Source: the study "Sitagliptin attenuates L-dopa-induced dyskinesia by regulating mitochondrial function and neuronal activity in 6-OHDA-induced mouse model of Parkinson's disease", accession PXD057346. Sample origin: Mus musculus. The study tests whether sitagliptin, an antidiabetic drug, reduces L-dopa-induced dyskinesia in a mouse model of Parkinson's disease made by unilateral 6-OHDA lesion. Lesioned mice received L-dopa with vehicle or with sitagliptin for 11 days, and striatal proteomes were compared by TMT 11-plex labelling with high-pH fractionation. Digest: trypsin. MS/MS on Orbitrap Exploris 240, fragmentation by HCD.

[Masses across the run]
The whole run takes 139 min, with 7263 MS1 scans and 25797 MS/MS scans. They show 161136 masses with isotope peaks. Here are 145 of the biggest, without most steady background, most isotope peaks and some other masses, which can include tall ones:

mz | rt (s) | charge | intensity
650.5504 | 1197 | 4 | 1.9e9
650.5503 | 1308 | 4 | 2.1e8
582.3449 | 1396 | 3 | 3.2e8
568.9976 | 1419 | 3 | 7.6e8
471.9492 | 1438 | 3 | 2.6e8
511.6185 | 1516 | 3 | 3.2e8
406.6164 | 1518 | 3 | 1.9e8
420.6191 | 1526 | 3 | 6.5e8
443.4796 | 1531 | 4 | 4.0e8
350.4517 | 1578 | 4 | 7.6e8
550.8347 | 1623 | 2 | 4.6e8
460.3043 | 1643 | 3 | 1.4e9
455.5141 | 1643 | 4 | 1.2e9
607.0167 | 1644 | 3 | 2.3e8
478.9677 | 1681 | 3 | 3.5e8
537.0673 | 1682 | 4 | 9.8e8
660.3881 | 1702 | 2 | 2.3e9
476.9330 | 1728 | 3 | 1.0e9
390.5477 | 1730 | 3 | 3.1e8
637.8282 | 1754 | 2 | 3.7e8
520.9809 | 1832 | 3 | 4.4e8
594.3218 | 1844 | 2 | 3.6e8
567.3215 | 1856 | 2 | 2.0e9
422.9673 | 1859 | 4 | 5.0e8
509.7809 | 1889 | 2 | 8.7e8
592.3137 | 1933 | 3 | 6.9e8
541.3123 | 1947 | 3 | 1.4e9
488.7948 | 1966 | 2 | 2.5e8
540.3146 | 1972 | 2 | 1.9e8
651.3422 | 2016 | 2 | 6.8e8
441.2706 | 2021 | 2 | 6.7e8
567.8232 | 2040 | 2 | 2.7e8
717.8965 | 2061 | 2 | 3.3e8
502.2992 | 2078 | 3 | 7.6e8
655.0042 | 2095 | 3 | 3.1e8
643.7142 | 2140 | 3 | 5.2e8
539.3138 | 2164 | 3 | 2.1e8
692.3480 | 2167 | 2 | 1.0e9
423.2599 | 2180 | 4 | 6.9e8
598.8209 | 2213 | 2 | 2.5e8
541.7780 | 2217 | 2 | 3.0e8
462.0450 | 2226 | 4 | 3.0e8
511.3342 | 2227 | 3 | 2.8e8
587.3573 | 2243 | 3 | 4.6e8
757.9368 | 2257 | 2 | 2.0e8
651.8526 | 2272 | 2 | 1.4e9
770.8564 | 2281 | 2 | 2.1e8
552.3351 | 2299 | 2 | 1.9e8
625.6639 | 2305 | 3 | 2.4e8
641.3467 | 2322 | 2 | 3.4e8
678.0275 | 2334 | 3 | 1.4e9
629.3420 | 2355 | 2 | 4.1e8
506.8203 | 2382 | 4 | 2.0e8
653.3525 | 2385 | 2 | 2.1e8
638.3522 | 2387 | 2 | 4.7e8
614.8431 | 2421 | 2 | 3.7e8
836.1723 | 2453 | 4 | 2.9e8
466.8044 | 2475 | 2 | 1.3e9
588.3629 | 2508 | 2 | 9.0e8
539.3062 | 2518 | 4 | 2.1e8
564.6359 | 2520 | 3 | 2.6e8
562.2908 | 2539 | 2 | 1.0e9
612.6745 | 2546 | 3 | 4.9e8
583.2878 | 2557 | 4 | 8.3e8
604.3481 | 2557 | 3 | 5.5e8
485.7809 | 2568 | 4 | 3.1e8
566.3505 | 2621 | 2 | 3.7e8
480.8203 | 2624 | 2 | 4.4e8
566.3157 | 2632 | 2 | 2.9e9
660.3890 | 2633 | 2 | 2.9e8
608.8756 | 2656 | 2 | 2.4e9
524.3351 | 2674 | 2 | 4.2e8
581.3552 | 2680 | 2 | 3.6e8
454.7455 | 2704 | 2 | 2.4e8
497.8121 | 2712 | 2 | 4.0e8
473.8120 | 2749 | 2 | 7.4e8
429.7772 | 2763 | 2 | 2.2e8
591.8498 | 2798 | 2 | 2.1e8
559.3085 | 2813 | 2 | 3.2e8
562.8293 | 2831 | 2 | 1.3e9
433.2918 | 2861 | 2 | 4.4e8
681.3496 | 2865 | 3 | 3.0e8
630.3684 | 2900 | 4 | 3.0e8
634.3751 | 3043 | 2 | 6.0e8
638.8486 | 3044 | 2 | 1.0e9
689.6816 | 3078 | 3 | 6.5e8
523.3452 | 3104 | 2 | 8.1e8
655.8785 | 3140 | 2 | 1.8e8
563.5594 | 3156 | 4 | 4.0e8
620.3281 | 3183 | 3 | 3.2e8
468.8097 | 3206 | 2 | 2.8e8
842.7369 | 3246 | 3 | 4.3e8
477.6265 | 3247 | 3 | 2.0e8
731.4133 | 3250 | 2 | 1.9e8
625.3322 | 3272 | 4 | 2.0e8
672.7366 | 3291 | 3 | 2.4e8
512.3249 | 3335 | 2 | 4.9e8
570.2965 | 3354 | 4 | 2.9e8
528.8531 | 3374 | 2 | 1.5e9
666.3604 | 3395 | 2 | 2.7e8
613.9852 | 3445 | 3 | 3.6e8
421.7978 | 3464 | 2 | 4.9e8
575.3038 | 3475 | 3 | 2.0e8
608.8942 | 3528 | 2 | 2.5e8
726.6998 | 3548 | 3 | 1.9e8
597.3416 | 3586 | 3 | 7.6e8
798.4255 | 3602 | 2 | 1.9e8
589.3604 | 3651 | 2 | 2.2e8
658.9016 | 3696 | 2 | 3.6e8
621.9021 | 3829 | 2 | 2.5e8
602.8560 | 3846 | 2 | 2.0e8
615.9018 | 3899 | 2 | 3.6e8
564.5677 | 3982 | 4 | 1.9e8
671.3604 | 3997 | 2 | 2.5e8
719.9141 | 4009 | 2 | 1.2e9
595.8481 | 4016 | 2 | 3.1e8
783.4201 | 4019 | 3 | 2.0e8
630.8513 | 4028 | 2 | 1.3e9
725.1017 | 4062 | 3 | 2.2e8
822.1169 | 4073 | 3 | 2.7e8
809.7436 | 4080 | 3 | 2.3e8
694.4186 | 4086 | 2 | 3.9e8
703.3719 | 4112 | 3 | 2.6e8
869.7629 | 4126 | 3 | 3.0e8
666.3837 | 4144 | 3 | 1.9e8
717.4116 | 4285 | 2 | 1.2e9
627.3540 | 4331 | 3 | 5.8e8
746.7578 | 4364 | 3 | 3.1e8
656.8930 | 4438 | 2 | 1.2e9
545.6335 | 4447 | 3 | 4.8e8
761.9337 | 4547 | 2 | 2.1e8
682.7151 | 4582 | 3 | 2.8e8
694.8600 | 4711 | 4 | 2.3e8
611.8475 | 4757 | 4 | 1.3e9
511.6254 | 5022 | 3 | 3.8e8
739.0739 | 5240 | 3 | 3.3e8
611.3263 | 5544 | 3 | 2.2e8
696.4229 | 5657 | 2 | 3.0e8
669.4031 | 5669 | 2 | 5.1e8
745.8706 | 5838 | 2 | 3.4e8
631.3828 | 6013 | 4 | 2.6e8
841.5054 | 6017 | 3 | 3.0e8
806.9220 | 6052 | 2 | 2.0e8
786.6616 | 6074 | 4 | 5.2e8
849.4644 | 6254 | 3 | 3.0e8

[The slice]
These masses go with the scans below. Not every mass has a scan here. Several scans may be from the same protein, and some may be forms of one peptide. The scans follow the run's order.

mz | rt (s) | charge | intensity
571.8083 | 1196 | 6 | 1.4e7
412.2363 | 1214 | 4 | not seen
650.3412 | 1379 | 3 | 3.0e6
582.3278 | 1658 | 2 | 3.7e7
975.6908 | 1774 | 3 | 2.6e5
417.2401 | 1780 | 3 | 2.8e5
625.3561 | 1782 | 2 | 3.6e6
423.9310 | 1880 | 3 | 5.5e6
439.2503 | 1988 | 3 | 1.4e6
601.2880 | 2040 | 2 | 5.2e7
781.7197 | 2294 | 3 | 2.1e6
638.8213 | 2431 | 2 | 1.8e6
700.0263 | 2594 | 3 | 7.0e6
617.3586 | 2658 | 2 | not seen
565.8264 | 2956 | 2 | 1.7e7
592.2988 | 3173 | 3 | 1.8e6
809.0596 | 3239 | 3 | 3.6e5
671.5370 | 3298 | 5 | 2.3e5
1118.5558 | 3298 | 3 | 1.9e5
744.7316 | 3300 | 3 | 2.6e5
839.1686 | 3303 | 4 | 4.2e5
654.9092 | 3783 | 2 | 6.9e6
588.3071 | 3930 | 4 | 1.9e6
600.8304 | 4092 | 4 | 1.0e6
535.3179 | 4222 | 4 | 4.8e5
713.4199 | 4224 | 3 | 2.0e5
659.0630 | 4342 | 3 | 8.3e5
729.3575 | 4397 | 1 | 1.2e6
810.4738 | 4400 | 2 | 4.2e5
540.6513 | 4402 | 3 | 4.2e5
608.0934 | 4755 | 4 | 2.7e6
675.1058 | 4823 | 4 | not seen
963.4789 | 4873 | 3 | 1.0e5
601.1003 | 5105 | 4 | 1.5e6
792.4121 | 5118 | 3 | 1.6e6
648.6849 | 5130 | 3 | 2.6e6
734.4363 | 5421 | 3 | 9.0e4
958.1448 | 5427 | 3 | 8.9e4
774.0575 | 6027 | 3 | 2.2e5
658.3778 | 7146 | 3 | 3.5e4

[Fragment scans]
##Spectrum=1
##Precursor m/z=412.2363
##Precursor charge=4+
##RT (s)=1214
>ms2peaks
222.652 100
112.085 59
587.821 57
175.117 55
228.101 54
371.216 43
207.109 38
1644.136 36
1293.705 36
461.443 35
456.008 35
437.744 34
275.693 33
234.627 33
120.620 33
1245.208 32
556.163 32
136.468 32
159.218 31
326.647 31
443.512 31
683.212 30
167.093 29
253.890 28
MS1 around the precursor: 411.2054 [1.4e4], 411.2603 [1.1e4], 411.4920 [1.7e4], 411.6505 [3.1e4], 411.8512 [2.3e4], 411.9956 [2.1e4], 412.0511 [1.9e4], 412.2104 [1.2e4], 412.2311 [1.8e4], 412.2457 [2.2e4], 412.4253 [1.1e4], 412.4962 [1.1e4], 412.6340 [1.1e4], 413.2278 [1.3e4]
Labelled peaks: nothing assigned
Sequence: no confident match

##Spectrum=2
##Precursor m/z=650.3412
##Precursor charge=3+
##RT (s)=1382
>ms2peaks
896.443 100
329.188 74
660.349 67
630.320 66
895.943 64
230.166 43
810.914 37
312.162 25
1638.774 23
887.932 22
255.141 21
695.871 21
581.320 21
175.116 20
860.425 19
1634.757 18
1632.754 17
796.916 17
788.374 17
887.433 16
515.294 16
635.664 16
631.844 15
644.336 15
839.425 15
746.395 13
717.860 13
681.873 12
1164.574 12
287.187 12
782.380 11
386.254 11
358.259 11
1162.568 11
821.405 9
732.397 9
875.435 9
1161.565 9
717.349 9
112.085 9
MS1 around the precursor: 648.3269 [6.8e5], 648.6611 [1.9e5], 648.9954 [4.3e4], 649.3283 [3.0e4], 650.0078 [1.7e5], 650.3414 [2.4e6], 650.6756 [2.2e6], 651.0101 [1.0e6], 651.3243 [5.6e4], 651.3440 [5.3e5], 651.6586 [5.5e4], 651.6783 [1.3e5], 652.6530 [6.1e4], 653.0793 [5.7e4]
Labelled peaks: y1 at 175.116; y3 at 329.188; y7 at 788.374; y10^2 at 660.349; y11^2 at 717.860; y12^2 at 782.380; b1 at 287.187; b2 at 386.254; b3 at 515.294; b4 at 630.320; b5 at 717.349; b7^2 at 581.320; b8^2 at 631.844; b9^2 at 695.871; b10^2 at 746.395; b11^2 at 810.914; b12^2 at 839.425; y2-NH3 at 255.141; y3-NH3 at 312.162; a2 at 358.259; p-H2O^3 at 644.336; imm R-NH3 at 112.085; cleaved tag at 230.166
Sequence: [TMT6plex]-GVEDSSK[TMT6plex]TQTEGPR
Confidence: 0.99
Other candidates: -
From: Proline-rich transmembrane protein 2 (Prrt2, E9PUL5)

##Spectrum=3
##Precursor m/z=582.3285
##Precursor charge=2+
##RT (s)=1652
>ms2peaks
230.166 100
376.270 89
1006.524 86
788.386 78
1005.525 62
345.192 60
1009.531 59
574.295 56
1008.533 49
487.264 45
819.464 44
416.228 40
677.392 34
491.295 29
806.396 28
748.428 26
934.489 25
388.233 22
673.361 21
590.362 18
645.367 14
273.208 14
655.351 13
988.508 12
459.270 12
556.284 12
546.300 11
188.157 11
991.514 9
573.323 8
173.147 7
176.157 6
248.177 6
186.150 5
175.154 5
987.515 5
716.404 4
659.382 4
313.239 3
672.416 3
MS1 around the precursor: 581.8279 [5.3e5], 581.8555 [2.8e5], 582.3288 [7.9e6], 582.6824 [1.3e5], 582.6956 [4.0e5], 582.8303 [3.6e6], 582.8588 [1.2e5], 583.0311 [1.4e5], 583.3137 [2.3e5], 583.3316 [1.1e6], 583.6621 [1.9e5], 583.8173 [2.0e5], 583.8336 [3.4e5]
Labelled peaks: y1 at 376.270; y2 at 491.295; y3 at 590.362; y4 at 677.392; y5 at 748.428; y6 at 819.464; b1 at 345.192; b2 at 416.228; b3 at 487.264; b4 at 574.295; b5 at 673.361; b6 at 788.386; y4-H2O at 659.382; b4-H2O at 556.284; b5-H2O at 655.351; a2 at 388.233; a3 at 459.270; a4 at 546.300; a5 at 645.367; p-H2O^2 at 573.323; cleaved tag at 230.166
Sequence: [TMT6plex]-DAASVDK[TMT6plex]
Confidence: 0.99
Other candidates: -
From: Heterogeneous nuclear ribonucleoprotein D-like (Hnrnpdl, Q9Z130)

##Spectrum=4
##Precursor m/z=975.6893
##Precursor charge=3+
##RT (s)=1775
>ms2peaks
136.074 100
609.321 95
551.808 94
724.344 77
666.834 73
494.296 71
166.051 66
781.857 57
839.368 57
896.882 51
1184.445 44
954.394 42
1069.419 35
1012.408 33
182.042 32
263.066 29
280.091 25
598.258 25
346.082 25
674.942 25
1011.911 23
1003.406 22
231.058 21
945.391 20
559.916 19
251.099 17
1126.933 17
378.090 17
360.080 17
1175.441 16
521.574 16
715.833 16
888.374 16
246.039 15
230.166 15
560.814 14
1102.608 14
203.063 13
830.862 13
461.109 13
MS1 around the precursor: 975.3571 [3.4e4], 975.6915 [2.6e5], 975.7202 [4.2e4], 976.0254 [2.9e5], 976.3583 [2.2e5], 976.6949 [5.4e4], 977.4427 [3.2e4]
Labelled peaks: y1 at 166.051; y2 at 280.091; b4^2 at 494.296; b5 at 1102.608; b5^2 at 551.808; b6^2 at 609.321; b7^2 at 666.834; b8^2 at 724.344; b9^2 at 781.857; b10^2 at 839.368; b11^2 at 896.882; b12^2 at 954.394; b13^2 at 1011.911; b14^2 at 1069.419; b15^2 at 1126.933; b16^2 at 1184.445; y2-NH3 at 263.066; y3-NH3 at 378.090; b8-NH3^2 at 715.833; b10-NH3^2 at 830.862; b11-NH3^2 at 888.374; b12-H2O^2 at 945.391; b16-H2O^2 at 1175.441; int. DD-CO at 203.063; int. DD at 231.058; int. DDD at 346.082; int. DDDD at 461.109; imm Y at 136.074; cleaved tag at 230.166; b13^2 13C at 1012.408
Sequence: [TMT6plex]-K[TMT6plex]REDDDDDDDDDDDDDYDNM[Oxidation]
Confidence: 0.99
Other candidates: -
From: Transcription initiation factor TFIID subunit 9 (Taf9, Q8VI33)

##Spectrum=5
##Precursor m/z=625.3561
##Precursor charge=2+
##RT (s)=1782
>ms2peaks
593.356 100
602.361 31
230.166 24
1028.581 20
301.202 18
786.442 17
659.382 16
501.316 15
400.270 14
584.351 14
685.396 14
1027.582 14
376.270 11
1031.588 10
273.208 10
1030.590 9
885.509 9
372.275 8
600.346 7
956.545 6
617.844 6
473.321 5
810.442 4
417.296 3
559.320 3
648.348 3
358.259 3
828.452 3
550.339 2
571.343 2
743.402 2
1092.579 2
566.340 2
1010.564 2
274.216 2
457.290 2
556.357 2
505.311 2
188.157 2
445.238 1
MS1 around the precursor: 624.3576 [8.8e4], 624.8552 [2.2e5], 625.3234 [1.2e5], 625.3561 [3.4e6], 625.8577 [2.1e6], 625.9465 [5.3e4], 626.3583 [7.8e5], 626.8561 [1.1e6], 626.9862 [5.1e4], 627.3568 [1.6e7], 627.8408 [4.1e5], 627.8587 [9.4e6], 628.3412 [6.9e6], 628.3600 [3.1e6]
Labelled peaks: y1 at 376.270; y2 at 505.311; y3 at 602.361; b1 at 301.202; b2 at 400.270; b3 at 501.316; b4 at 648.348; y1-H2O at 358.259; y3-H2O at 584.351; y4-CH4SO at 685.396; y5-CH4SO at 786.442; y6-CH4SO at 885.509; b6-CH4SO at 810.442; a1 at 273.208; a2 at 372.275; a3 at 473.321; p-CH4SO^2 at 593.356; cleaved tag at 230.166
Sequence: [TMT6plex]-AVTM[Oxidation]PEK[TMT6plex]
Confidence: 0.99
Other candidates: -
From: F-box only protein 7 (Fbxo7, Q3U7U3)

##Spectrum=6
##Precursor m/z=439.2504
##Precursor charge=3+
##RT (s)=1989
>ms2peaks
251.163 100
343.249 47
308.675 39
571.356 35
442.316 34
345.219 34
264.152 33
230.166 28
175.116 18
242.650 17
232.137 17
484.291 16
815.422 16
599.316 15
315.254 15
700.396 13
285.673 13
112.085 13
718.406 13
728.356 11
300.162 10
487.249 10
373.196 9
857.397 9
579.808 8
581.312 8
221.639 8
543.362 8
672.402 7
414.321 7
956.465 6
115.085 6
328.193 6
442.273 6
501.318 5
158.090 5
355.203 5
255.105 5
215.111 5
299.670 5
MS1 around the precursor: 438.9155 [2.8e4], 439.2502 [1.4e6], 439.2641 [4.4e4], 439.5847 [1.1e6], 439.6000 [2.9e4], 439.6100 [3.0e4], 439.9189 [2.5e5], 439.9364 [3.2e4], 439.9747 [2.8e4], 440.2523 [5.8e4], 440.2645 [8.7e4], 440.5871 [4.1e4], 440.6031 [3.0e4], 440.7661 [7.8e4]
Labelled peaks: y1 at 175.116; y2 at 232.137; y3 at 345.219; y4 at 501.318; y4^2 at 251.163; y5^2 at 308.675; y6^2 at 373.196; y8^2 at 487.249; b1 at 343.249; b2 at 442.316; b3 at 571.356; b4 at 700.396; b5 at 815.422; y1-NH3 at 158.090; y2-NH3 at 215.111; y3-NH3 at 328.193; y4-NH3 at 484.291; y4-NH3^2 at 242.650; y5-NH3 at 599.316; y5-H2O^2 at 299.670; y5-NH3^2 at 300.162; y6-NH3 at 728.356; y7-NH3 at 857.397; y8-NH3 at 956.465; a1 at 315.254; a2 at 414.321; a3 at 543.362; a4 at 672.402; imm R-NH3 at 112.085; cleaved tag at 230.166
Sequence: [TMT6plex]-LVEEDRIGR
Confidence: 0.99
Other candidates: -
From: Proline-rich transmembrane protein 2 (Prrt2, E9PUL5)

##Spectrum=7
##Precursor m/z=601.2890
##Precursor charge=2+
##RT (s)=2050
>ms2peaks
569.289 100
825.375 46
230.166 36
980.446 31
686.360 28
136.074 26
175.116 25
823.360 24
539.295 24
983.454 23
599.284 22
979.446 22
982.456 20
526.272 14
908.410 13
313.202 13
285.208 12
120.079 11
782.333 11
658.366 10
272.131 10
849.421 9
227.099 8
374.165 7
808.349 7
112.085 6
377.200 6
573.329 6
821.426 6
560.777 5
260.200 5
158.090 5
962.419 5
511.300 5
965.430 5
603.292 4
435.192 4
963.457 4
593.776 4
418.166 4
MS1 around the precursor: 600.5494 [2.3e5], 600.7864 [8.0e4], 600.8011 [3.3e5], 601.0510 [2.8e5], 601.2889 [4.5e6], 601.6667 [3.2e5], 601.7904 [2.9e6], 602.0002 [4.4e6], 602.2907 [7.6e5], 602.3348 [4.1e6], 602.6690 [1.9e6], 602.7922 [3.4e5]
Labelled peaks: y1 at 175.116; y4 at 599.284; y6 at 825.375; b1 at 377.200; b3 at 603.292; y1-NH3 at 158.090; y2-NH3 at 272.131; y3-NH3 at 435.192; y6-NH3 at 808.349; b3-CH4SO at 539.295; b4-CH4SO at 686.360; b5-CH4SO at 849.421; b6-CH4SO at 963.457; p-CH4SO^2 at 569.289; int. PEF at 374.165; imm R-NH3 at 112.085; imm F at 120.079; imm Y at 136.074; cleaved tag at 230.166
Sequence: [TMT6plex]-M[Oxidation]PEFYNR
Confidence: 0.95
Other candidates: -
From: Argininosuccinate synthase (Ass1, P16460)

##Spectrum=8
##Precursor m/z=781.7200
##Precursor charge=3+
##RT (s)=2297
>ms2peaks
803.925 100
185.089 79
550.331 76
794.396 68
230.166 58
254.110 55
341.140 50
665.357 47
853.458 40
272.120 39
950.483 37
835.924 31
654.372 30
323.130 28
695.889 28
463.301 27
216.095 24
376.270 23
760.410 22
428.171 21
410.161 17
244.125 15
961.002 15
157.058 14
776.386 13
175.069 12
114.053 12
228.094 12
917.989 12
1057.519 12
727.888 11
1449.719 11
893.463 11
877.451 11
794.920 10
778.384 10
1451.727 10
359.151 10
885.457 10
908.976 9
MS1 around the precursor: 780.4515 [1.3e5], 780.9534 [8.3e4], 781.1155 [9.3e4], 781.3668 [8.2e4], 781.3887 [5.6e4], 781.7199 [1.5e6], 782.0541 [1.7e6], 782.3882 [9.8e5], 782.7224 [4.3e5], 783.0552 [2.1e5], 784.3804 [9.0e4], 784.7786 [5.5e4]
Labelled peaks: y1 at 376.270; y2 at 463.301; y3 at 550.331; y4 at 665.357; y5 at 794.396; y6 at 893.463; y7 at 950.483; y8^2 at 654.372; y9^2 at 727.888; y11^2 at 835.924; y12^2 at 885.457; b1 at 114.053; b2 at 185.089; b3 at 272.120; b4 at 359.151; y5-H2O at 776.386; y9-CH4SO^2 at 695.889; y11-CH4SO^2 at 803.925; y12-CH4SO^2 at 853.458; b3-H2O at 254.110; b4-H2O at 341.140; b5-H2O at 428.171; a3 at 244.125; int. SS-H2O at 157.058; int. SS at 175.069; int. SQ at 216.095; cleaved tag at 230.166
Sequence: [Acetyl]-AASSSQVSEM[Oxidation]K[TMT6plex]GVEDSSK[TMT6plex]
Confidence: 0.99
Other candidates: -
From: Proline-rich transmembrane protein 2 (Prrt2, E9PUL5)

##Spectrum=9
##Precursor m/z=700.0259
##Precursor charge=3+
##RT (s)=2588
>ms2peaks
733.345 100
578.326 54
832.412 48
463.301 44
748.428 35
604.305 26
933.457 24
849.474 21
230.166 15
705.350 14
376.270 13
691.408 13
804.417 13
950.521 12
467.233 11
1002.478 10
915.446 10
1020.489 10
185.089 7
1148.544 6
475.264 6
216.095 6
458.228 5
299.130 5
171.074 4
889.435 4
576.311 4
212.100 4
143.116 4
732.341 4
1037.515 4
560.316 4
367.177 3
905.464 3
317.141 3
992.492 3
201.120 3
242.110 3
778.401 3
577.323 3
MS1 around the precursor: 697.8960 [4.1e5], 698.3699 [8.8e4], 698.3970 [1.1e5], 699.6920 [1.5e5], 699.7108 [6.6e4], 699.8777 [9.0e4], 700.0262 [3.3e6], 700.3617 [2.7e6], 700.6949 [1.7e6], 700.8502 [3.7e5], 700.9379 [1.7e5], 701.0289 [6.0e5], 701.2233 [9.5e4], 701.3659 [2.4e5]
Labelled peaks: y1 at 376.270; y2 at 463.301; y3 at 578.326; y4 at 691.408; y5 at 748.428; y6 at 849.474; y7 at 950.521; b3 at 475.264; b4 at 604.305; b5 at 733.345; b6 at 832.412; b7 at 933.457; b8 at 1020.489; b9 at 1148.544; y3-H2O at 560.316; b7-H2O at 915.446; b8-H2O at 1002.478; a4 at 576.311; a5 at 705.350; a6 at 804.417; a7 at 905.464; a8 at 992.492; int. VT at 201.120; int. SQ at 216.095; int. TSQ-H2O at 299.130; int. TSQ at 317.141; cleaved tag at 230.166
Sequence: [TMT6plex]-TGSEEVTSQTTGIDSK[TMT6plex]
Confidence: 0.99
Other candidates: -
From: Uncharacterized protein (1810009N02Rik, Q9D927)

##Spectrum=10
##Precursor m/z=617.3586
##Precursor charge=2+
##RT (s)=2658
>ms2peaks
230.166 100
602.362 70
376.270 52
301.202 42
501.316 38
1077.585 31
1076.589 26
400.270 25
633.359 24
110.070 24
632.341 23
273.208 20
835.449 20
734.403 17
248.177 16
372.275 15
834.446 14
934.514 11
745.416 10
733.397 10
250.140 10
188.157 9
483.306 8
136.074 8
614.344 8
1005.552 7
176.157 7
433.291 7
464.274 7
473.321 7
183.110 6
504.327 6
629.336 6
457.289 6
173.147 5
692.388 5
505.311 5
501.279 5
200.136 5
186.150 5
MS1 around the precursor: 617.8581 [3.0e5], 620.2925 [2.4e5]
Compared with scan 5, the neutral mass is about 15.99 Da lighter. Shared peaks include that scan's b1, b2, b3, y1, y2 and y3.
Labelled peaks: y1 at 376.270; y2 at 505.311; y3 at 602.362; y4 at 733.397; y5 at 834.446; b1 at 301.202; b2 at 400.270; b3 at 501.316; b3-H2O at 483.306; b4-H2O at 614.344; a1 at 273.208; a2 at 372.275; a3 at 473.321; cleaved tag at 230.166
Sequence: [TMT6plex]-AVTMPEK[TMT6plex]
Confidence: 0.99
Other candidates: -
From: F-box only protein 7 (Fbxo7, Q3U7U3)

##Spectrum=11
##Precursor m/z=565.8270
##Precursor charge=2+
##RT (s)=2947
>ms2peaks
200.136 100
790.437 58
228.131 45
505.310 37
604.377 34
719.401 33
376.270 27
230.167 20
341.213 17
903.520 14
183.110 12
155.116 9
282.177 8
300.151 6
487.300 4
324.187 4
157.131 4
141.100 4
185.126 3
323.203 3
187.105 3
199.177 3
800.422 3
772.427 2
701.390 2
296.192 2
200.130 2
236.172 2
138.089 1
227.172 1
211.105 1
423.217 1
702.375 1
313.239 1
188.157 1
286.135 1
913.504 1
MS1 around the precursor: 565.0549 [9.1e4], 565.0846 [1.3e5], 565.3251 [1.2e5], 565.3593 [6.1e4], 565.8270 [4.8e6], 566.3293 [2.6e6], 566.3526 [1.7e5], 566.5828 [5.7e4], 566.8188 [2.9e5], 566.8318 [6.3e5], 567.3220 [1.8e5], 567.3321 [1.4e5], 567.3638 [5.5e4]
Labelled peaks: y1 at 376.270; y2 at 505.310; y3 at 604.377; y4 at 719.401; y5 at 790.437; y6 at 903.520; b2 at 228.131; b3 at 341.213; y2-H2O at 487.300; y4-H2O at 701.390; y4-NH3 at 702.375; y5-H2O at 772.427; b2-NH3 at 211.105; b3-H2O at 323.203; b3-NH3 at 324.187; a2 at 200.136; int. IA-CO at 157.131; int. IA at 185.126; int. LI-CO at 199.177; int. LI at 227.172; int. ADV at 286.135; int. IAD at 300.151; cleaved tag at 230.167
Sequence: NLIADVEK[TMT6plex]
Confidence: 0.99
Other candidates: -
From: ELMO domain-containing protein 1 (Elmod1, Q3V1U8)

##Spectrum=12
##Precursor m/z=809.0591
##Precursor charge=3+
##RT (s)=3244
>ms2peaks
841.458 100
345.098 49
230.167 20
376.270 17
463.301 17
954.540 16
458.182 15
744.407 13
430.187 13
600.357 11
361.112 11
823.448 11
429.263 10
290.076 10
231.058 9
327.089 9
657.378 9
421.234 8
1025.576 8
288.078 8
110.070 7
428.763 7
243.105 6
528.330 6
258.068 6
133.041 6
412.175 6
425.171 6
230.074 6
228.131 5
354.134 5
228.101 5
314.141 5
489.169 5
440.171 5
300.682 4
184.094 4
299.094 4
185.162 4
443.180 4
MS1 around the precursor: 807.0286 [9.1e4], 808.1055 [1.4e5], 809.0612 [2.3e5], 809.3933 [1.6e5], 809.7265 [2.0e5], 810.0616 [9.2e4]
Labelled peaks: y1 at 376.270; y2 at 463.301; y3 at 600.357; y3^2 at 300.682; y4 at 657.378; y5 at 744.407; y6 at 841.458; y6^2 at 421.234; y7 at 954.540; y8 at 1025.576; b2 at 231.058; b3 at 288.078; b4 at 345.098; b5 at 458.182; y6-H2O at 823.448; b4-H2O at 327.089; b5-H2O at 440.171; a5 at 430.187; int. GGI at 228.131; int. DGG at 230.074; int. QN at 243.105; int. C[Carbamidomethyl]E at 290.076; int. AQN at 314.141; int. C[Carbamidomethyl]EA at 361.112; int. EAQN at 443.180; int. C[Carbamidomethyl]EAQ at 489.169; imm H at 110.070; imm C(cam) at 133.041; cleaved tag at 230.167
Sequence: DDGGIVIC[Carbamidomethyl]EAQNQALPSGHSK[TMT6plex]
Confidence: 0.99
Other candidates: -
From: Cell adhesion molecule 4 (Cadm4, Q8R464)

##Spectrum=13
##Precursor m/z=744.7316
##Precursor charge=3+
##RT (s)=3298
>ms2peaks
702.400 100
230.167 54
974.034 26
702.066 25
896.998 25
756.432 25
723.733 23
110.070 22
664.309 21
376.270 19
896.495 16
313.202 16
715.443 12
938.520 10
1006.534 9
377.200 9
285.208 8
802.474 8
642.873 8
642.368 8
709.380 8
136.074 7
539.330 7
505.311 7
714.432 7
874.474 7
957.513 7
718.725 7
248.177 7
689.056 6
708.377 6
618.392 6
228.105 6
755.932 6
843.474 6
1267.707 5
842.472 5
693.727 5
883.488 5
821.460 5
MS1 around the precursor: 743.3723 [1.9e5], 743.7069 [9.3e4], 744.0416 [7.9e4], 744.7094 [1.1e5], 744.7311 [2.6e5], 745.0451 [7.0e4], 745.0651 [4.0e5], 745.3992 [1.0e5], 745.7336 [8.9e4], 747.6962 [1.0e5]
Labelled peaks: y1 at 376.270; y2 at 505.311; y3 at 618.392; y4 at 715.443; y5 at 802.474; y9^2 at 642.368; y11^2 at 755.932; b1 at 377.200; cleaved tag at 230.167; y9^2 13C at 642.873
Sequence: [TMT6plex]-M[Oxidation]PM[Oxidation]TNIPRVESPLEK[TMT6plex]
Confidence: 0.90
Other candidates: -
From: Phospholipid phosphatase-related protein type 5 (Plppr5, Q8BJ52)

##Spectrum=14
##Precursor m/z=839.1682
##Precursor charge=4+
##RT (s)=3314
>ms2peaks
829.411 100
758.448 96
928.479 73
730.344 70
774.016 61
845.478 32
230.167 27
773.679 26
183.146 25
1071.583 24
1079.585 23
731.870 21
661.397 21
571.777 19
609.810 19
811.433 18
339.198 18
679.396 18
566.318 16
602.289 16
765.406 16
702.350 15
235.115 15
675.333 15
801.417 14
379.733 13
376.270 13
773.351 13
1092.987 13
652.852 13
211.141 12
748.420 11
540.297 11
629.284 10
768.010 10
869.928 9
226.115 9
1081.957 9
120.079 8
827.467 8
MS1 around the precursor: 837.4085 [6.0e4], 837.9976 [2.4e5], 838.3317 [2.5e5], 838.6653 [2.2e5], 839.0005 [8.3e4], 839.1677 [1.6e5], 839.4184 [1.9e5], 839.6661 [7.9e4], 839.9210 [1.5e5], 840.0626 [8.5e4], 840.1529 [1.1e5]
Labelled peaks: y1 at 376.270; y4 at 661.397; y5 at 758.448; y6 at 845.478; y8 at 1079.585; y8^2 at 540.297; y10^2 at 652.852; y13^2 at 765.406; b3 at 602.289; b5 at 730.344; b6 at 829.411; b7 at 928.479; y6-H2O at 827.467; a5 at 702.350; a6 at 801.417; int. PL-CO at 183.146; int. PL at 211.141; int. PQ at 226.115; int. PH at 235.115; int. PLQ at 339.198; cleaved tag at 230.167
Sequence: [TMT6plex]-QEN[Deamidated]GAVVPLQAGDGEEGPAPQPHSPPSTK[TMT6plex]
Confidence: 0.85
Other candidates: -
From: Proline-rich transmembrane protein 2 (Prrt2, E9PUL5)

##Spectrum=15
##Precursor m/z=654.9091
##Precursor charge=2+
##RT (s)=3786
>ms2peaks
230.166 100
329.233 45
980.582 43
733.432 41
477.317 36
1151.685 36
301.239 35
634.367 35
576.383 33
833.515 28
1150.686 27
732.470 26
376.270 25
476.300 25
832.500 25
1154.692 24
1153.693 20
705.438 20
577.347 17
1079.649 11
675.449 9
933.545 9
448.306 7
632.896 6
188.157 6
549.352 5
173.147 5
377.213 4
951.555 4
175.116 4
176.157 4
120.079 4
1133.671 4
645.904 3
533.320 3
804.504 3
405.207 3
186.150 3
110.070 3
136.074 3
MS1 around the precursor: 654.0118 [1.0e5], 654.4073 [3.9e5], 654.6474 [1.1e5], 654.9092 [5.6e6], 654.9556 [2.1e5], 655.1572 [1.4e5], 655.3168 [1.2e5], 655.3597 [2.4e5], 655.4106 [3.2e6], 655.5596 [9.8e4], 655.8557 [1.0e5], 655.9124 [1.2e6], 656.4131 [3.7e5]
Labelled peaks: y1 at 376.270; y2 at 477.317; y3 at 576.383; y4 at 675.449; y5 at 732.470; y6 at 833.515; y7 at 980.582; b1 at 329.233; b2 at 476.300; b3 at 577.347; b4 at 634.367; b5 at 733.432; b6 at 832.500; b7 at 933.545; a1 at 301.239; a2 at 448.306; a3 at 549.352; a5 at 705.438; a6 at 804.504; p-H2O^2 at 645.904; int. FTGV at 405.207; imm F at 120.079; cleaved tag at 230.166
Sequence: [TMT6plex]-VFTGVVTK[TMT6plex]
Confidence: 0.99
Other candidates: -
From: Cell division cycle and apoptosis regulator protein 1 (Ccar1, Q8CH18)

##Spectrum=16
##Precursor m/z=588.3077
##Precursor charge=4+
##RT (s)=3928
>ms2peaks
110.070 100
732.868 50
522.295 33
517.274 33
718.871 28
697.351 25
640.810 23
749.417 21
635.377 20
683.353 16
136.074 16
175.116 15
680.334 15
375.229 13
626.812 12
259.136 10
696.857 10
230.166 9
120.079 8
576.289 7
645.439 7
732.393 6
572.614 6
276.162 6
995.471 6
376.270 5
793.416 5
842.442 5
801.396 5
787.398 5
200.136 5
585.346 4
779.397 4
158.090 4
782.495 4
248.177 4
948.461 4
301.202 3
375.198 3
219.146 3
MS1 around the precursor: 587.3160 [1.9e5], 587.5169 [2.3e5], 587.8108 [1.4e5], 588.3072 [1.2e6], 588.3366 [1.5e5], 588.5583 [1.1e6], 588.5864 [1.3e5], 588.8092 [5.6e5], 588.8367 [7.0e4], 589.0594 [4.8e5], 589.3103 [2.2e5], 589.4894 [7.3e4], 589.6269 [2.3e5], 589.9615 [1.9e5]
Labelled peaks: y1 at 175.116; y2 at 276.162; y3 at 375.229; y4 at 522.295; y5 at 635.377; y6 at 749.417; y13^2 at 779.397; b1 at 301.202; b3 at 517.274; b4 at 680.334; b5 at 793.416; b7 at 995.471; b8^2 at 576.289; b9^2 at 640.810; b10^2 at 697.351; b11^2 at 732.868; b12^2 at 801.396; b13^3 at 572.614; y1-NH3 at 158.090; y2-NH3 at 259.136; y6-NH3 at 732.393; int. NLF at 375.198; imm H at 110.070; imm F at 120.079; imm Y at 136.074; cleaved tag at 230.166
Sequence: [TMT6plex]-ATDYLSDREIAHNLFVTR
Confidence: 0.99
Other candidates: -
From: GDP-D-glucose phosphorylase 1 (Gdpgp1, Q3TLS3)

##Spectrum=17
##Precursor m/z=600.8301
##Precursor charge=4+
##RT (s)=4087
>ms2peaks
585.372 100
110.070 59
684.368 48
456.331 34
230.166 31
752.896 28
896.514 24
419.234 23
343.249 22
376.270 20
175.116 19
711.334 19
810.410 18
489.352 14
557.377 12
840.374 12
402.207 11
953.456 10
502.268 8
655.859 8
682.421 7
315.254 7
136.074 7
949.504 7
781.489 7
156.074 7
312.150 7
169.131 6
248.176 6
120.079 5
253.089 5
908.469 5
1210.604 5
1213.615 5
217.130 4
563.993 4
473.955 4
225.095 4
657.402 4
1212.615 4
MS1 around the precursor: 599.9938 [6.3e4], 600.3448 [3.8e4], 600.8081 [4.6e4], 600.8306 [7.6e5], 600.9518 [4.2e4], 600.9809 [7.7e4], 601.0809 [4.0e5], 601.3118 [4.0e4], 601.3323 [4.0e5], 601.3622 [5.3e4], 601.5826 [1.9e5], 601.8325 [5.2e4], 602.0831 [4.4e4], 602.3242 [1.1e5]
Labelled peaks: y1 at 175.116; y3 at 419.234; y5 at 711.334; y6 at 840.374; y7 at 953.456; y8^2 at 655.859; y9^2 at 684.368; y10^2 at 752.896; y10^3 at 502.268; y11^2 at 810.410; y13^2 at 908.469; b1 at 343.249; b2 at 456.331; b3 at 585.372; b4 at 682.421; b5 at 781.489; b6 at 896.514; b11^3 at 563.993; y3-NH3 at 402.207; a1 at 315.254; a3 at 557.377; int. DH-CO at 225.095; int. DH at 253.089; int. PVD at 312.150; int. GK[TMT6plex]IE at 657.402; imm H at 110.070; imm F at 120.079; imm Y at 136.074; cleaved tag at 230.166
Sequence: [TMT6plex]-LLEPVDHGK[TMT6plex]IEYEPFR
Confidence: 0.99
Other candidates: -
From: Probable ATP-dependent RNA helicase DDX46 (Ddx46, Q569Z5)

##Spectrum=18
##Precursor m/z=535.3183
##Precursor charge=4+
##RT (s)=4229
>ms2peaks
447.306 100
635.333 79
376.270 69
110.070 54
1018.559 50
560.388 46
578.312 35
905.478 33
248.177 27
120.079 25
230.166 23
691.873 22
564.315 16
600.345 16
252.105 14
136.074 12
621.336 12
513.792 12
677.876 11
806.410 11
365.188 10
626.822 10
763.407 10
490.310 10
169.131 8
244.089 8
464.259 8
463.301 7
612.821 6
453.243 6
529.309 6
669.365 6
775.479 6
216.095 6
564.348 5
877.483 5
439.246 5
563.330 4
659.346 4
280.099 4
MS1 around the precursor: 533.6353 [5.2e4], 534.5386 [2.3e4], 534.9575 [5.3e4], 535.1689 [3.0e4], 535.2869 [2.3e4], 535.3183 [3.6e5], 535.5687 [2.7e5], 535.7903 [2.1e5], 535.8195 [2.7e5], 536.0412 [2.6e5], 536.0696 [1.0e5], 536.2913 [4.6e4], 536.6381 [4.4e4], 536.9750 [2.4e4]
Labelled peaks: y1 at 376.270; y2 at 447.306; y3 at 560.388; b4 at 659.346; b5 at 806.410; b6 at 905.478; b7 at 1018.559; b8^2 at 578.312; b9^2 at 635.333; b10^2 at 691.873; b9-NH3^2 at 626.822; a6 at 877.483; int. HN at 252.105; int. IHN at 365.188; imm H at 110.070; imm F at 120.079; cleaved tag at 230.166
Sequence: [TMT6plex]-NEVSFVIHNLPVLAK[TMT6plex]
Confidence: 0.99
Other candidates: -
From: Selenide, water dikinase 1 (Sephs1, Q8BH69)

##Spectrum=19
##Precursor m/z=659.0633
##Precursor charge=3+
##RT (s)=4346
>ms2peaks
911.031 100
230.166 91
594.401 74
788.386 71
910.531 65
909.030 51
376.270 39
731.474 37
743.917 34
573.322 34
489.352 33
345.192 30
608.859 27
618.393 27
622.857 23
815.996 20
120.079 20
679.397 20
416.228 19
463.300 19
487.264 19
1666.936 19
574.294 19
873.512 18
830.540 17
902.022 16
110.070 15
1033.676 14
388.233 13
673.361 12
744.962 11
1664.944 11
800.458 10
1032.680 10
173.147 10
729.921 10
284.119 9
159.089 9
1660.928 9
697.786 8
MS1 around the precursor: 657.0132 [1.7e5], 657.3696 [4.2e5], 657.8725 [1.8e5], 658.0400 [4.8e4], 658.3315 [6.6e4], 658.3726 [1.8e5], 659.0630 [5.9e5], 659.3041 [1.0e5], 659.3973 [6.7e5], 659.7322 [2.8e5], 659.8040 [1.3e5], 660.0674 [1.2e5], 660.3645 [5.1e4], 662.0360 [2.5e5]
Compared with scan 3, the neutral mass is about 811.53 Da heavier. Shared peaks include scan 3's b1, b2, b3, b4, b5, b6 and y1.
Labelled peaks: y1 at 376.270; y2 at 489.352; y3 at 618.393; y4 at 731.474; y5 at 830.540; y6^2 at 594.401; y9^2 at 744.962; y11^2 at 815.996; b1 at 345.192; b2 at 416.228; b3 at 487.264; b4 at 574.294; b5 at 673.361; b6 at 788.386; b7^2 at 573.322; b8^2 at 622.857; b9^2 at 679.397; b10^2 at 743.917; b11^2 at 800.458; a2 at 388.233; cleaved tag at 230.166
Sequence: [TMT6plex]-DAASVDK[TMT6plex]VLELK[TMT6plex]
Confidence: 0.99
Other candidates: -
From: Heterogeneous nuclear ribonucleoprotein D-like (Hnrnpdl, Q9Z130)

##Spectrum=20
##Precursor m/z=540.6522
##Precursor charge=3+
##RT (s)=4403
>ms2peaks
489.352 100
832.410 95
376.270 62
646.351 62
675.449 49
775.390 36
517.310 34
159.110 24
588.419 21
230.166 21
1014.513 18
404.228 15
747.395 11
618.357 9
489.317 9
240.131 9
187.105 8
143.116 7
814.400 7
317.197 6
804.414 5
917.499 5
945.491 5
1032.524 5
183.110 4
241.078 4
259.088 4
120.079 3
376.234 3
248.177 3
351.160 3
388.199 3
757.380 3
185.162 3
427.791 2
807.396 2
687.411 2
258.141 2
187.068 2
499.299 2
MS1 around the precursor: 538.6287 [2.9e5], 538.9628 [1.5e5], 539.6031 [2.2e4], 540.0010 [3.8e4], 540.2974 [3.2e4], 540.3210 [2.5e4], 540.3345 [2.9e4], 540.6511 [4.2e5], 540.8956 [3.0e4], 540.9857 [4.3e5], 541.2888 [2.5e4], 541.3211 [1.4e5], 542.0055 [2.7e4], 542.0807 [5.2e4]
Labelled peaks: y1 at 376.270; y2 at 489.352; y3 at 588.419; y4 at 675.449; b1 at 317.197; b2 at 404.228; b3 at 517.310; b4 at 646.351; b5 at 775.390; b6 at 832.410; b7 at 945.491; b8 at 1032.524; b3-H2O at 499.299; b5-H2O at 757.380; b6-H2O at 814.400; b8-H2O at 1014.513; a2 at 376.234; a3 at 489.317; a4 at 618.357; a5 at 747.395; a6 at 804.414; a7 at 917.499; int. SV-CO at 159.110; int. EG at 187.068; int. SV at 187.105; int. GIS-H2O at 240.131; int. EE-H2O at 241.078; int. GIS at 258.141; int. EE at 259.088; cleaved tag at 230.166
Sequence: [TMT6plex]-SSLEEGISVLK[TMT6plex]
Confidence: 0.99
Other candidates: -
From: 5-taurinomethyluridine-[tRNA] synthase subunit MTO1, mitochondrial (Mto1, Q923Z3)

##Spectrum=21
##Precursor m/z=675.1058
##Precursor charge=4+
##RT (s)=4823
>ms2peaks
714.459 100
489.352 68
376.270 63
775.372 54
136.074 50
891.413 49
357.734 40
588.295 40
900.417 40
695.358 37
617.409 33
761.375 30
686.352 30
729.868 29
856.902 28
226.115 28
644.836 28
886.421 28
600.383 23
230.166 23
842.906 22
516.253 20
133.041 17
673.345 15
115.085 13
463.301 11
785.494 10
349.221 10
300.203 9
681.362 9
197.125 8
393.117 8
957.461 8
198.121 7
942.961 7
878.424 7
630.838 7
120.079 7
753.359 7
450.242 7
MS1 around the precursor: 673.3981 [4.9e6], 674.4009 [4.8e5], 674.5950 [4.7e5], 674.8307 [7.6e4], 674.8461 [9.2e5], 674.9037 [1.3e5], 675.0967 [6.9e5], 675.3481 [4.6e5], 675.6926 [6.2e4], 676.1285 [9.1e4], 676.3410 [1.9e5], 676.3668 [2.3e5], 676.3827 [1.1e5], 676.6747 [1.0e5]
Labelled peaks: y1 at 376.270; y2 at 489.352; y3 at 617.409; y4 at 714.459; y4^2 at 357.734; y5 at 785.494; b3 at 516.253; b6^2 at 450.242; b8^2 at 588.295; b9^2 at 644.836; b10^2 at 695.358; b11^2 at 775.372; b12^2 at 856.902; b13^2 at 900.417; y3-NH3 at 600.383; y4-NH3^2 at 349.221; b10-H2O^2 at 686.352; b13-H2O^2 at 891.413; int. PQ-CO at 198.121; int. PQ at 226.115; imm F at 120.079; imm C(cam) at 133.041; imm Y at 136.074; cleaved tag at 230.166
Sequence: [TMT6plex]-GNDQVRFELTC[Carbamidomethyl]YSLAPQIK[TMT6plex]
Confidence: 0.99
Other candidates: -
From: Argininosuccinate synthase (Ass1, P16460)

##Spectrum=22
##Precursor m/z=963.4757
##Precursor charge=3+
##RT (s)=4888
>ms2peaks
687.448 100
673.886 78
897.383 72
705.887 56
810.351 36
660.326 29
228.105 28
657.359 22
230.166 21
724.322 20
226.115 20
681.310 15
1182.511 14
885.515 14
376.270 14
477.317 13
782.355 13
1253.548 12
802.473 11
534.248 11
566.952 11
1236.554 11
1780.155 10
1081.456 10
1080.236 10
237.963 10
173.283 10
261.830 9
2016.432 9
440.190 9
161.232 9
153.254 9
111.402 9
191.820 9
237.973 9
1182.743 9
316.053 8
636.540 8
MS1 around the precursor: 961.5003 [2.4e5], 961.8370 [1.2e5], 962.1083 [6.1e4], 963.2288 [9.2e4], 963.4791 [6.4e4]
Labelled peaks: y1 at 376.270; y2 at 477.317; y4 at 687.448; y5 at 802.473; y10^2 at 657.359; y11^2 at 705.887; b3 at 534.248; b4 at 681.310; b5 at 810.351; b6 at 897.383; b8 at 1081.456; b9 at 1182.511; b10 at 1253.548; y6-CH4SO at 885.515; y11-CH4SO^2 at 673.886; a5 at 782.355; int. PQ at 226.115; cleaved tag at 230.166
Sequence: [TMT6plex]-GC[Carbamidomethyl]SFESPSTAPQPPGPLM[Oxidation]DPLTK[TMT6plex]
Confidence: 0.99
Other candidates: -
From: GTPase activating RANGAP domain-like 3 (Garnl3, A2AUQ6)

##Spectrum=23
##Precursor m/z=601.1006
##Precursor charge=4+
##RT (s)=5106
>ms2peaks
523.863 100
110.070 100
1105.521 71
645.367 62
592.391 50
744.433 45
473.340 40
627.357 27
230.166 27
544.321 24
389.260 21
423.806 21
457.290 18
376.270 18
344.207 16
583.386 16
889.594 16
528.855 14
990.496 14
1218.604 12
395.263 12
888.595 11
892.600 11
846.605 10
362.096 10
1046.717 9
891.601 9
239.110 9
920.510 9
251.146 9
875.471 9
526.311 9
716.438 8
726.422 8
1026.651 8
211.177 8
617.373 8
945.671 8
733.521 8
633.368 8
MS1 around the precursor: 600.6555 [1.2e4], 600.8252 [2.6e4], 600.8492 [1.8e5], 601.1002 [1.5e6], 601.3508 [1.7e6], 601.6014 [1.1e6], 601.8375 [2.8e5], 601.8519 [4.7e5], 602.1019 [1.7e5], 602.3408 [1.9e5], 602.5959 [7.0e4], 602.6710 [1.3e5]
Labelled peaks: y1 at 376.270; y2 at 733.521; y3 at 846.605; y3^2 at 423.806; y4 at 945.671; y4^2 at 473.340; y5 at 1046.717; y5^2 at 523.863; y6^2 at 592.391; y6^3 at 395.263; b1 at 344.207; b2 at 457.290; b3 at 544.321; b4 at 645.367; b5 at 744.433; b6 at 875.471; b7 at 990.496; b8 at 1105.521; b9 at 1218.604; y6-H2O^2 at 583.386; b3-H2O at 526.311; b4-H2O at 627.357; b5-H2O at 726.422; a4 at 617.373; a5 at 716.438; int. HT at 239.110; int. IH at 251.146; int. MDD at 362.096; imm H at 110.070; cleaved tag at 230.166
Sequence: [TMT6plex]-NLSTVMDDIHTVLK[TMT6plex]K[TMT6plex]
Confidence: 0.99
Other candidates: -
From: Cell division cycle and apoptosis regulator protein 1 (Ccar1, Q8CH18)

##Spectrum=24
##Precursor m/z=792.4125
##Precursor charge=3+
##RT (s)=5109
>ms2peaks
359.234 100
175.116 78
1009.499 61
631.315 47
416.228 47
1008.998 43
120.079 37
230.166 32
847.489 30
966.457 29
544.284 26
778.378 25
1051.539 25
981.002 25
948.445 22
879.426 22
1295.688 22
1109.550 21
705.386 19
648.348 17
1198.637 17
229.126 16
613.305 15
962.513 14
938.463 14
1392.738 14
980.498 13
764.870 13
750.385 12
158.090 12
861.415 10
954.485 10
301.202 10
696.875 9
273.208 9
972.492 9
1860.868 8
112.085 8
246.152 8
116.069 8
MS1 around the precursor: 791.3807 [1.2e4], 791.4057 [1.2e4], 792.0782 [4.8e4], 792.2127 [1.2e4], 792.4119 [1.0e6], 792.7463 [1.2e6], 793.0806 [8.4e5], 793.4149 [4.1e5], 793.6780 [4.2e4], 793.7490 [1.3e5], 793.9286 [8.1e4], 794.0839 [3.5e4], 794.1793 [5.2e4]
Labelled peaks: y1 at 175.116; y2 at 246.152; y3 at 359.234; y7 at 847.489; y8 at 962.513; y12^2 at 705.386; y17^2 at 980.498; b1 at 301.202; b2 at 416.228; b3 at 544.284; b4 at 631.315; b5 at 778.378; b6 at 879.426; b7 at 966.457; b12^2 at 764.870; b16^2 at 1008.998; y1-NH3 at 158.090; y2-NH3 at 229.126; y10-NH3 at 1198.637; y11-NH3 at 1295.688; y11-NH3^2 at 648.348; y12-NH3 at 1392.738; y12-NH3^2 at 696.875; b4-H2O at 613.305; b6-H2O at 861.415; b7-H2O at 948.445; a1 at 273.208; a5 at 750.385; a7 at 938.463; imm R-NH3 at 112.085; imm F at 120.079; cleaved tag at 230.166; y17^2 13C at 981.002; b16^2 13C at 1009.499
Sequence: [TMT6plex]-ADQSFTSPPPRDFLLDIAR
Confidence: 0.99
Other candidates: -
From: Transcription initiation factor TFIID subunit 9 (Taf9, Q8VI33) (or a close relative)

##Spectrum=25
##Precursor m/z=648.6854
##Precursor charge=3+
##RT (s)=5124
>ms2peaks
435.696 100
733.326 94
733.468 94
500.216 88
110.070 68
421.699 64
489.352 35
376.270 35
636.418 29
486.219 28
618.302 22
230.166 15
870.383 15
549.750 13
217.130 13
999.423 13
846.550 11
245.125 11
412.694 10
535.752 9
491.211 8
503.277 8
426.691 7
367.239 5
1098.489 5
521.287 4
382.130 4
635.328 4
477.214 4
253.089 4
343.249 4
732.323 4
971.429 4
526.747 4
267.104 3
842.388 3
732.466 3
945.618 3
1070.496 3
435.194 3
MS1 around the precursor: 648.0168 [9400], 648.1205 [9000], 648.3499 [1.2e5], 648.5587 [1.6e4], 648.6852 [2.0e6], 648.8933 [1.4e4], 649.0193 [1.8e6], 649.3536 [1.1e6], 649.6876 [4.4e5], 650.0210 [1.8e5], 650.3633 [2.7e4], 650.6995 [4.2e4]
Labelled peaks: y1 at 376.270; y2 at 489.352; y3 at 636.418; y4 at 733.468; y4^2 at 367.239; y5 at 846.550; y6 at 945.618; b1 at 343.249; b2 at 503.277; b3 at 618.302; b4 at 733.326; b5 at 870.383; b5^2 at 435.696; b6 at 999.423; b6^2 at 500.216; b7 at 1098.489; b7^2 at 549.750; b5-H2O^2 at 426.691; b6-H2O^2 at 491.211; a5 at 842.388; a6 at 971.429; a7 at 1070.496; int. PF-CO at 217.130; int. PF at 245.125; int. DH at 253.089; int. HE at 267.104; int. DHE at 382.130; imm H at 110.070; cleaved tag at 230.166
Sequence: [TMT6plex]-LC[Carbamidomethyl]N[Deamidated]DHEVLPFIK[TMT6plex]
Confidence: 0.99
Other candidates: -
From: Heterogeneous nuclear ribonucleoprotein L-like (Hnrnpll, Q921F4)

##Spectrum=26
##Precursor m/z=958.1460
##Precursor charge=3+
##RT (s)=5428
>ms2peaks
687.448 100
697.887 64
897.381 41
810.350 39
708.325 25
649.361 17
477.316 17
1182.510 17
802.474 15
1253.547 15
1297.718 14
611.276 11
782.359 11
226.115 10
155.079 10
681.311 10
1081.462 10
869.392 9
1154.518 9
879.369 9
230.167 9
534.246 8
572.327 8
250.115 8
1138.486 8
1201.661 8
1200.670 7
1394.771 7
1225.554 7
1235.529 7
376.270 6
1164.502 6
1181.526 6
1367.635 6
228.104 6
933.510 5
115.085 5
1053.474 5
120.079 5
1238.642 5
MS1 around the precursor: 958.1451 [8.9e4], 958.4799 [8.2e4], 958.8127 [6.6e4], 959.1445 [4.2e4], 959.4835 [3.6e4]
Compared with scan 22, this peptide measures about 15.99 Da lighter. Recurring here: scan 22's b6, b8, b9, b10, y1, y2, y4 and y5. Shifted by that mass, divided by the ion's charge: scan 22's y10^2 to 649.361, y11^2 to 697.887.
Labelled peaks: y1 at 376.270; y2 at 477.316; y4 at 687.448; y5 at 802.474; y6 at 933.510; y8^2 at 572.327; y9 at 1200.670; y10 at 1297.718; y10^2 at 649.361; y11 at 1394.771; y11^2 at 697.887; b3 at 534.246; b4 at 681.311; b5 at 810.350; b6 at 897.381; b8 at 1081.462; b9 at 1182.510; b10 at 1253.547; b6-H2O at 879.369; b9-H2O at 1164.502; b10-H2O at 1235.529; a5 at 782.359; a6 at 869.392; a8 at 1053.474; a9 at 1154.518; a10 at 1225.554; int. PG at 155.079; int. PQ at 226.115; int. PGPLMD at 611.276; imm F at 120.079; cleaved tag at 230.167
Sequence: [TMT6plex]-GC[Carbamidomethyl]SFESPSTAPQPPGPLMDPLTK[TMT6plex]
Confidence: 0.99
Other candidates: -
From: GTPase activating RANGAP domain-like 3 (Garnl3, A2AUQ6)

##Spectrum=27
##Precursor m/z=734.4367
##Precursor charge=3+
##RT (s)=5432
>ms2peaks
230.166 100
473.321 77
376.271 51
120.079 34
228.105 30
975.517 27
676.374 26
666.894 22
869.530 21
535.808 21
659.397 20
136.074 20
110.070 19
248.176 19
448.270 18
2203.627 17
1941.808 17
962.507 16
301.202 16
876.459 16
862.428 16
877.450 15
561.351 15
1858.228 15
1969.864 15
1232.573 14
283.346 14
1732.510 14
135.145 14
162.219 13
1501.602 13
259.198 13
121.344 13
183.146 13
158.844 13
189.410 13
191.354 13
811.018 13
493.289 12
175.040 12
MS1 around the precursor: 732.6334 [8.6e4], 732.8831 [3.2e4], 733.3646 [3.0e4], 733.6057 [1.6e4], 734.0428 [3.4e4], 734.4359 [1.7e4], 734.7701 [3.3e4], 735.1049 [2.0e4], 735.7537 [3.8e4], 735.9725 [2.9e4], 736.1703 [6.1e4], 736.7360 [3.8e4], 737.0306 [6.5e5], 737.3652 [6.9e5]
Labelled peaks: y1 at 376.271; y2 at 473.321; y3 at 659.397; y5 at 869.530; b1 at 301.202; b2 at 448.270; b3 at 561.351; b4 at 676.374; b6 at 876.459; b7 at 975.517; b8^2 at 666.894; imm F at 120.079; cleaved tag at 230.166
Sequence: [TMT6plex]-AFLDAEVK[TMT6plex]PLWPK[TMT6plex]
Confidence: 0.99
Other candidates: -
From: Ubinuclein-1 (Ubn1, Q4G0F8)

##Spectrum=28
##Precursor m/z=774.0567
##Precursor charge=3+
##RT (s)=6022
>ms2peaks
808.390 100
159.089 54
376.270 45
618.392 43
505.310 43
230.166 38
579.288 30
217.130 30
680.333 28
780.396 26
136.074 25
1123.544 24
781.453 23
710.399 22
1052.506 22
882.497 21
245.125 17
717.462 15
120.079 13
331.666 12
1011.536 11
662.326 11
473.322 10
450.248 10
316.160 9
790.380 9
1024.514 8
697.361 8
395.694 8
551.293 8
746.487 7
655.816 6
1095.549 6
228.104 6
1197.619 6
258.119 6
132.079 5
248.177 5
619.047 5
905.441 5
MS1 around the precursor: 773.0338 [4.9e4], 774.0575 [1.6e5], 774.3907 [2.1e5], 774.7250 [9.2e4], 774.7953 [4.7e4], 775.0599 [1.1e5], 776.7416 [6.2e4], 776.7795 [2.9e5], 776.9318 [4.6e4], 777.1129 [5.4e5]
Labelled peaks: y1 at 376.270; y2 at 505.310; y3 at 618.392; y4 at 781.453; y5 at 882.497; y6 at 1011.536; y7 at 1197.619; b2 at 450.248; b3 at 579.288; b4 at 680.333; b5 at 808.390; b6 at 905.441; b7 at 1052.506; b8 at 1123.544; b4-H2O at 662.326; b5-H2O at 790.380; a3 at 551.293; a5 at 780.396; a7 at 1024.514; a8 at 1095.549; int. PF-CO at 217.130; int. PF at 245.125; int. AW at 258.119; int. PFA at 316.160; imm F at 120.079; imm Y at 136.074; imm W at 159.089; cleaved tag at 230.166
Sequence: [TMT6plex]-GYETQPFAWETYLEK[TMT6plex]
Confidence: 0.99
Other candidates: -
From: Lethal(3)malignant brain tumor-like protein 2 (L3mbtl2, P59178)

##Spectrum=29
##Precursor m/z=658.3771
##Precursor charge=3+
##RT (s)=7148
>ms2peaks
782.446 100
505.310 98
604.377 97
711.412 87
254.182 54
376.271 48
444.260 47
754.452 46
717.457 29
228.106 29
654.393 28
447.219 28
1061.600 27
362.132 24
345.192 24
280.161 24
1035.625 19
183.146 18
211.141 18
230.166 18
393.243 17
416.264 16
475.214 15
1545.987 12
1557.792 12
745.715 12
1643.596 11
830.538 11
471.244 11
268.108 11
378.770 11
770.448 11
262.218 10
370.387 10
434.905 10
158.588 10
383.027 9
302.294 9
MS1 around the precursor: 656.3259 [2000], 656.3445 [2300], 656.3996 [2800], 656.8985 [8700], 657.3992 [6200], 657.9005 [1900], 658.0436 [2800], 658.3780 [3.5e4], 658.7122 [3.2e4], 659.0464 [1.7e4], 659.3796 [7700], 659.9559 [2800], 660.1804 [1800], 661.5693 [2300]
Labelled peaks: nothing assigned
Sequence: no confident match

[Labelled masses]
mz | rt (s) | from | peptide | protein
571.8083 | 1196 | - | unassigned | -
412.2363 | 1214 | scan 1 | unassigned | -
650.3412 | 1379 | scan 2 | [TMT6plex]-GVEDSSK[TMT6plex]TQTEGPR | Prrt2
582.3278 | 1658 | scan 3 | [TMT6plex]-DAASVDK[TMT6plex] | Hnrnpdl
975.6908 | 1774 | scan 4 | [TMT6plex]-K[TMT6plex]REDDDDDDDDDDDDDYDNM[Oxidation] | Taf9
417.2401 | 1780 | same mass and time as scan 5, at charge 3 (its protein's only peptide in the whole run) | [TMT6plex]-AVTM[Oxidation]PEK[TMT6plex] | Fbxo7 (rests on one peptide)
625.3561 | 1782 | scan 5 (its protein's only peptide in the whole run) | [TMT6plex]-AVTM[Oxidation]PEK[TMT6plex] | Fbxo7 (rests on one peptide)
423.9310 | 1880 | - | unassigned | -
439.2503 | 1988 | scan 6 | [TMT6plex]-LVEEDRIGR | Prrt2
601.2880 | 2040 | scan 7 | [TMT6plex]-M[Oxidation]PEFYNR | Ass1
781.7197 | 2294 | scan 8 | [Acetyl]-AASSSQVSEM[Oxidation]K[TMT6plex]GVEDSSK[TMT6plex] | Prrt2
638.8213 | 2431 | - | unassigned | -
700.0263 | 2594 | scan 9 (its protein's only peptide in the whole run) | [TMT6plex]-TGSEEVTSQTTGIDSK[TMT6plex] | Uncharacterized protein (Q9D927) (rests on one peptide)
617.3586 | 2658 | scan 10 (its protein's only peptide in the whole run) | [TMT6plex]-AVTMPEK[TMT6plex] | Fbxo7 (rests on one peptide)
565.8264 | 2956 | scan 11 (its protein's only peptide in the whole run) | NLIADVEK[TMT6plex] | Elmod1 (rests on one peptide)
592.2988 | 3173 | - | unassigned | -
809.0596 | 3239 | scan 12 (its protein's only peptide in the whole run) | DDGGIVIC[Carbamidomethyl]EAQNQALPSGHSK[TMT6plex] | Cadm4 (rests on one peptide)
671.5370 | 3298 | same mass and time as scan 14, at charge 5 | [TMT6plex]-QEN[Deamidated]GAVVPLQAGDGEEGPAPQPHSPPSTK[TMT6plex] | Prrt2
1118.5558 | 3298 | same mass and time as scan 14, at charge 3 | [TMT6plex]-QEN[Deamidated]GAVVPLQAGDGEEGPAPQPHSPPSTK[TMT6plex] | Prrt2
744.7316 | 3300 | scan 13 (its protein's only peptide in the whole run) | [TMT6plex]-M[Oxidation]PM[Oxidation]TNIPRVESPLEK[TMT6plex] | Plppr5 (rests on one peptide)
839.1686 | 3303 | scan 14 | [TMT6plex]-QEN[Deamidated]GAVVPLQAGDGEEGPAPQPHSPPSTK[TMT6plex] | Prrt2
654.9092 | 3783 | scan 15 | [TMT6plex]-VFTGVVTK[TMT6plex] | Ccar1
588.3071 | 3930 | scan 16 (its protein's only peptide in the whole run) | [TMT6plex]-ATDYLSDREIAHNLFVTR | Gdpgp1 (rests on one peptide)
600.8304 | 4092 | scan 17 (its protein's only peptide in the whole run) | [TMT6plex]-LLEPVDHGK[TMT6plex]IEYEPFR | Ddx46 (rests on one peptide)
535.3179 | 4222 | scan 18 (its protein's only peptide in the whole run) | [TMT6plex]-NEVSFVIHNLPVLAK[TMT6plex] | Sephs1 (rests on one peptide)
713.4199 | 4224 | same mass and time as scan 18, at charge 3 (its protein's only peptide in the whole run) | [TMT6plex]-NEVSFVIHNLPVLAK[TMT6plex] | Sephs1 (rests on one peptide)
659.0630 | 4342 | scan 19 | [TMT6plex]-DAASVDK[TMT6plex]VLELK[TMT6plex] | Hnrnpdl
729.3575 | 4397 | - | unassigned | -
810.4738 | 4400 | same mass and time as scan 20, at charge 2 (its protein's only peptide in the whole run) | [TMT6plex]-SSLEEGISVLK[TMT6plex] | Mto1 (rests on one peptide)
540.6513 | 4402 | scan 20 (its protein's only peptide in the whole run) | [TMT6plex]-SSLEEGISVLK[TMT6plex] | Mto1 (rests on one peptide)
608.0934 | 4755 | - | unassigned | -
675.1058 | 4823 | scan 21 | [TMT6plex]-GNDQVRFELTC[Carbamidomethyl]YSLAPQIK[TMT6plex] | Ass1
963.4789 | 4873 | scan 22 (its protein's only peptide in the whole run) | [TMT6plex]-GC[Carbamidomethyl]SFESPSTAPQPPGPLM[Oxidation]DPLTK[TMT6plex] | Garnl3 (rests on one peptide)
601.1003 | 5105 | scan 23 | [TMT6plex]-NLSTVMDDIHTVLK[TMT6plex]K[TMT6plex] | Ccar1
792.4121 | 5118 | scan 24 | [TMT6plex]-ADQSFTSPPPRDFLLDIAR | Taf9 (or a close relative)
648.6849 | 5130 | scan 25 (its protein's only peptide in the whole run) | [TMT6plex]-LC[Carbamidomethyl]N[Deamidated]DHEVLPFIK[TMT6plex] | Hnrnpll (rests on one peptide)
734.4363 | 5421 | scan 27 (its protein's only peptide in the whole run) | [TMT6plex]-AFLDAEVK[TMT6plex]PLWPK[TMT6plex] | Ubn1 (rests on one peptide)
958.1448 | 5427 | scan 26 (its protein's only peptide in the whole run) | [TMT6plex]-GC[Carbamidomethyl]SFESPSTAPQPPGPLMDPLTK[TMT6plex] | Garnl3 (rests on one peptide)
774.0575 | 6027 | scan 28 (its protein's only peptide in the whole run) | [TMT6plex]-GYETQPFAWETYLEK[TMT6plex] | L3mbtl2 (rests on one peptide)
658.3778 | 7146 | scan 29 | unassigned | -

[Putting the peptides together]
- Scans 2, 6, 8 and 14: 4 peptides of Proline-rich transmembrane protein 2 (Prrt2, E9PUL5). These scans cover residues 2-26, 185-213 and 228-236 of its 346 residues.
- Scans 3 and 19: 2 peptides of Heterogeneous nuclear ribonucleoprotein D-like (Hnrnpdl, Q9Z130). These scans cover residues 79-90 of its 301 residues.
- Scans 4 and 24: 2 peptides of Transcription initiation factor TFIID subunit 9 (Taf9, Q8VI33). These scans cover residues 79-97 and 245-264 of its 264 residues. 1 of the peptides could also come from a close relative.
- Scans 7 and 21: 2 peptides of Argininosuccinate synthase (Ass1, P16460). These scans cover residues 122-140 and 147-153 of its 412 residues.
- Scans 15 and 23: 2 peptides of Cell division cycle and apoptosis regulator protein 1 (Ccar1, Q8CH18). These scans cover residues 146-153 and 1113-1127 of its 1146 residues.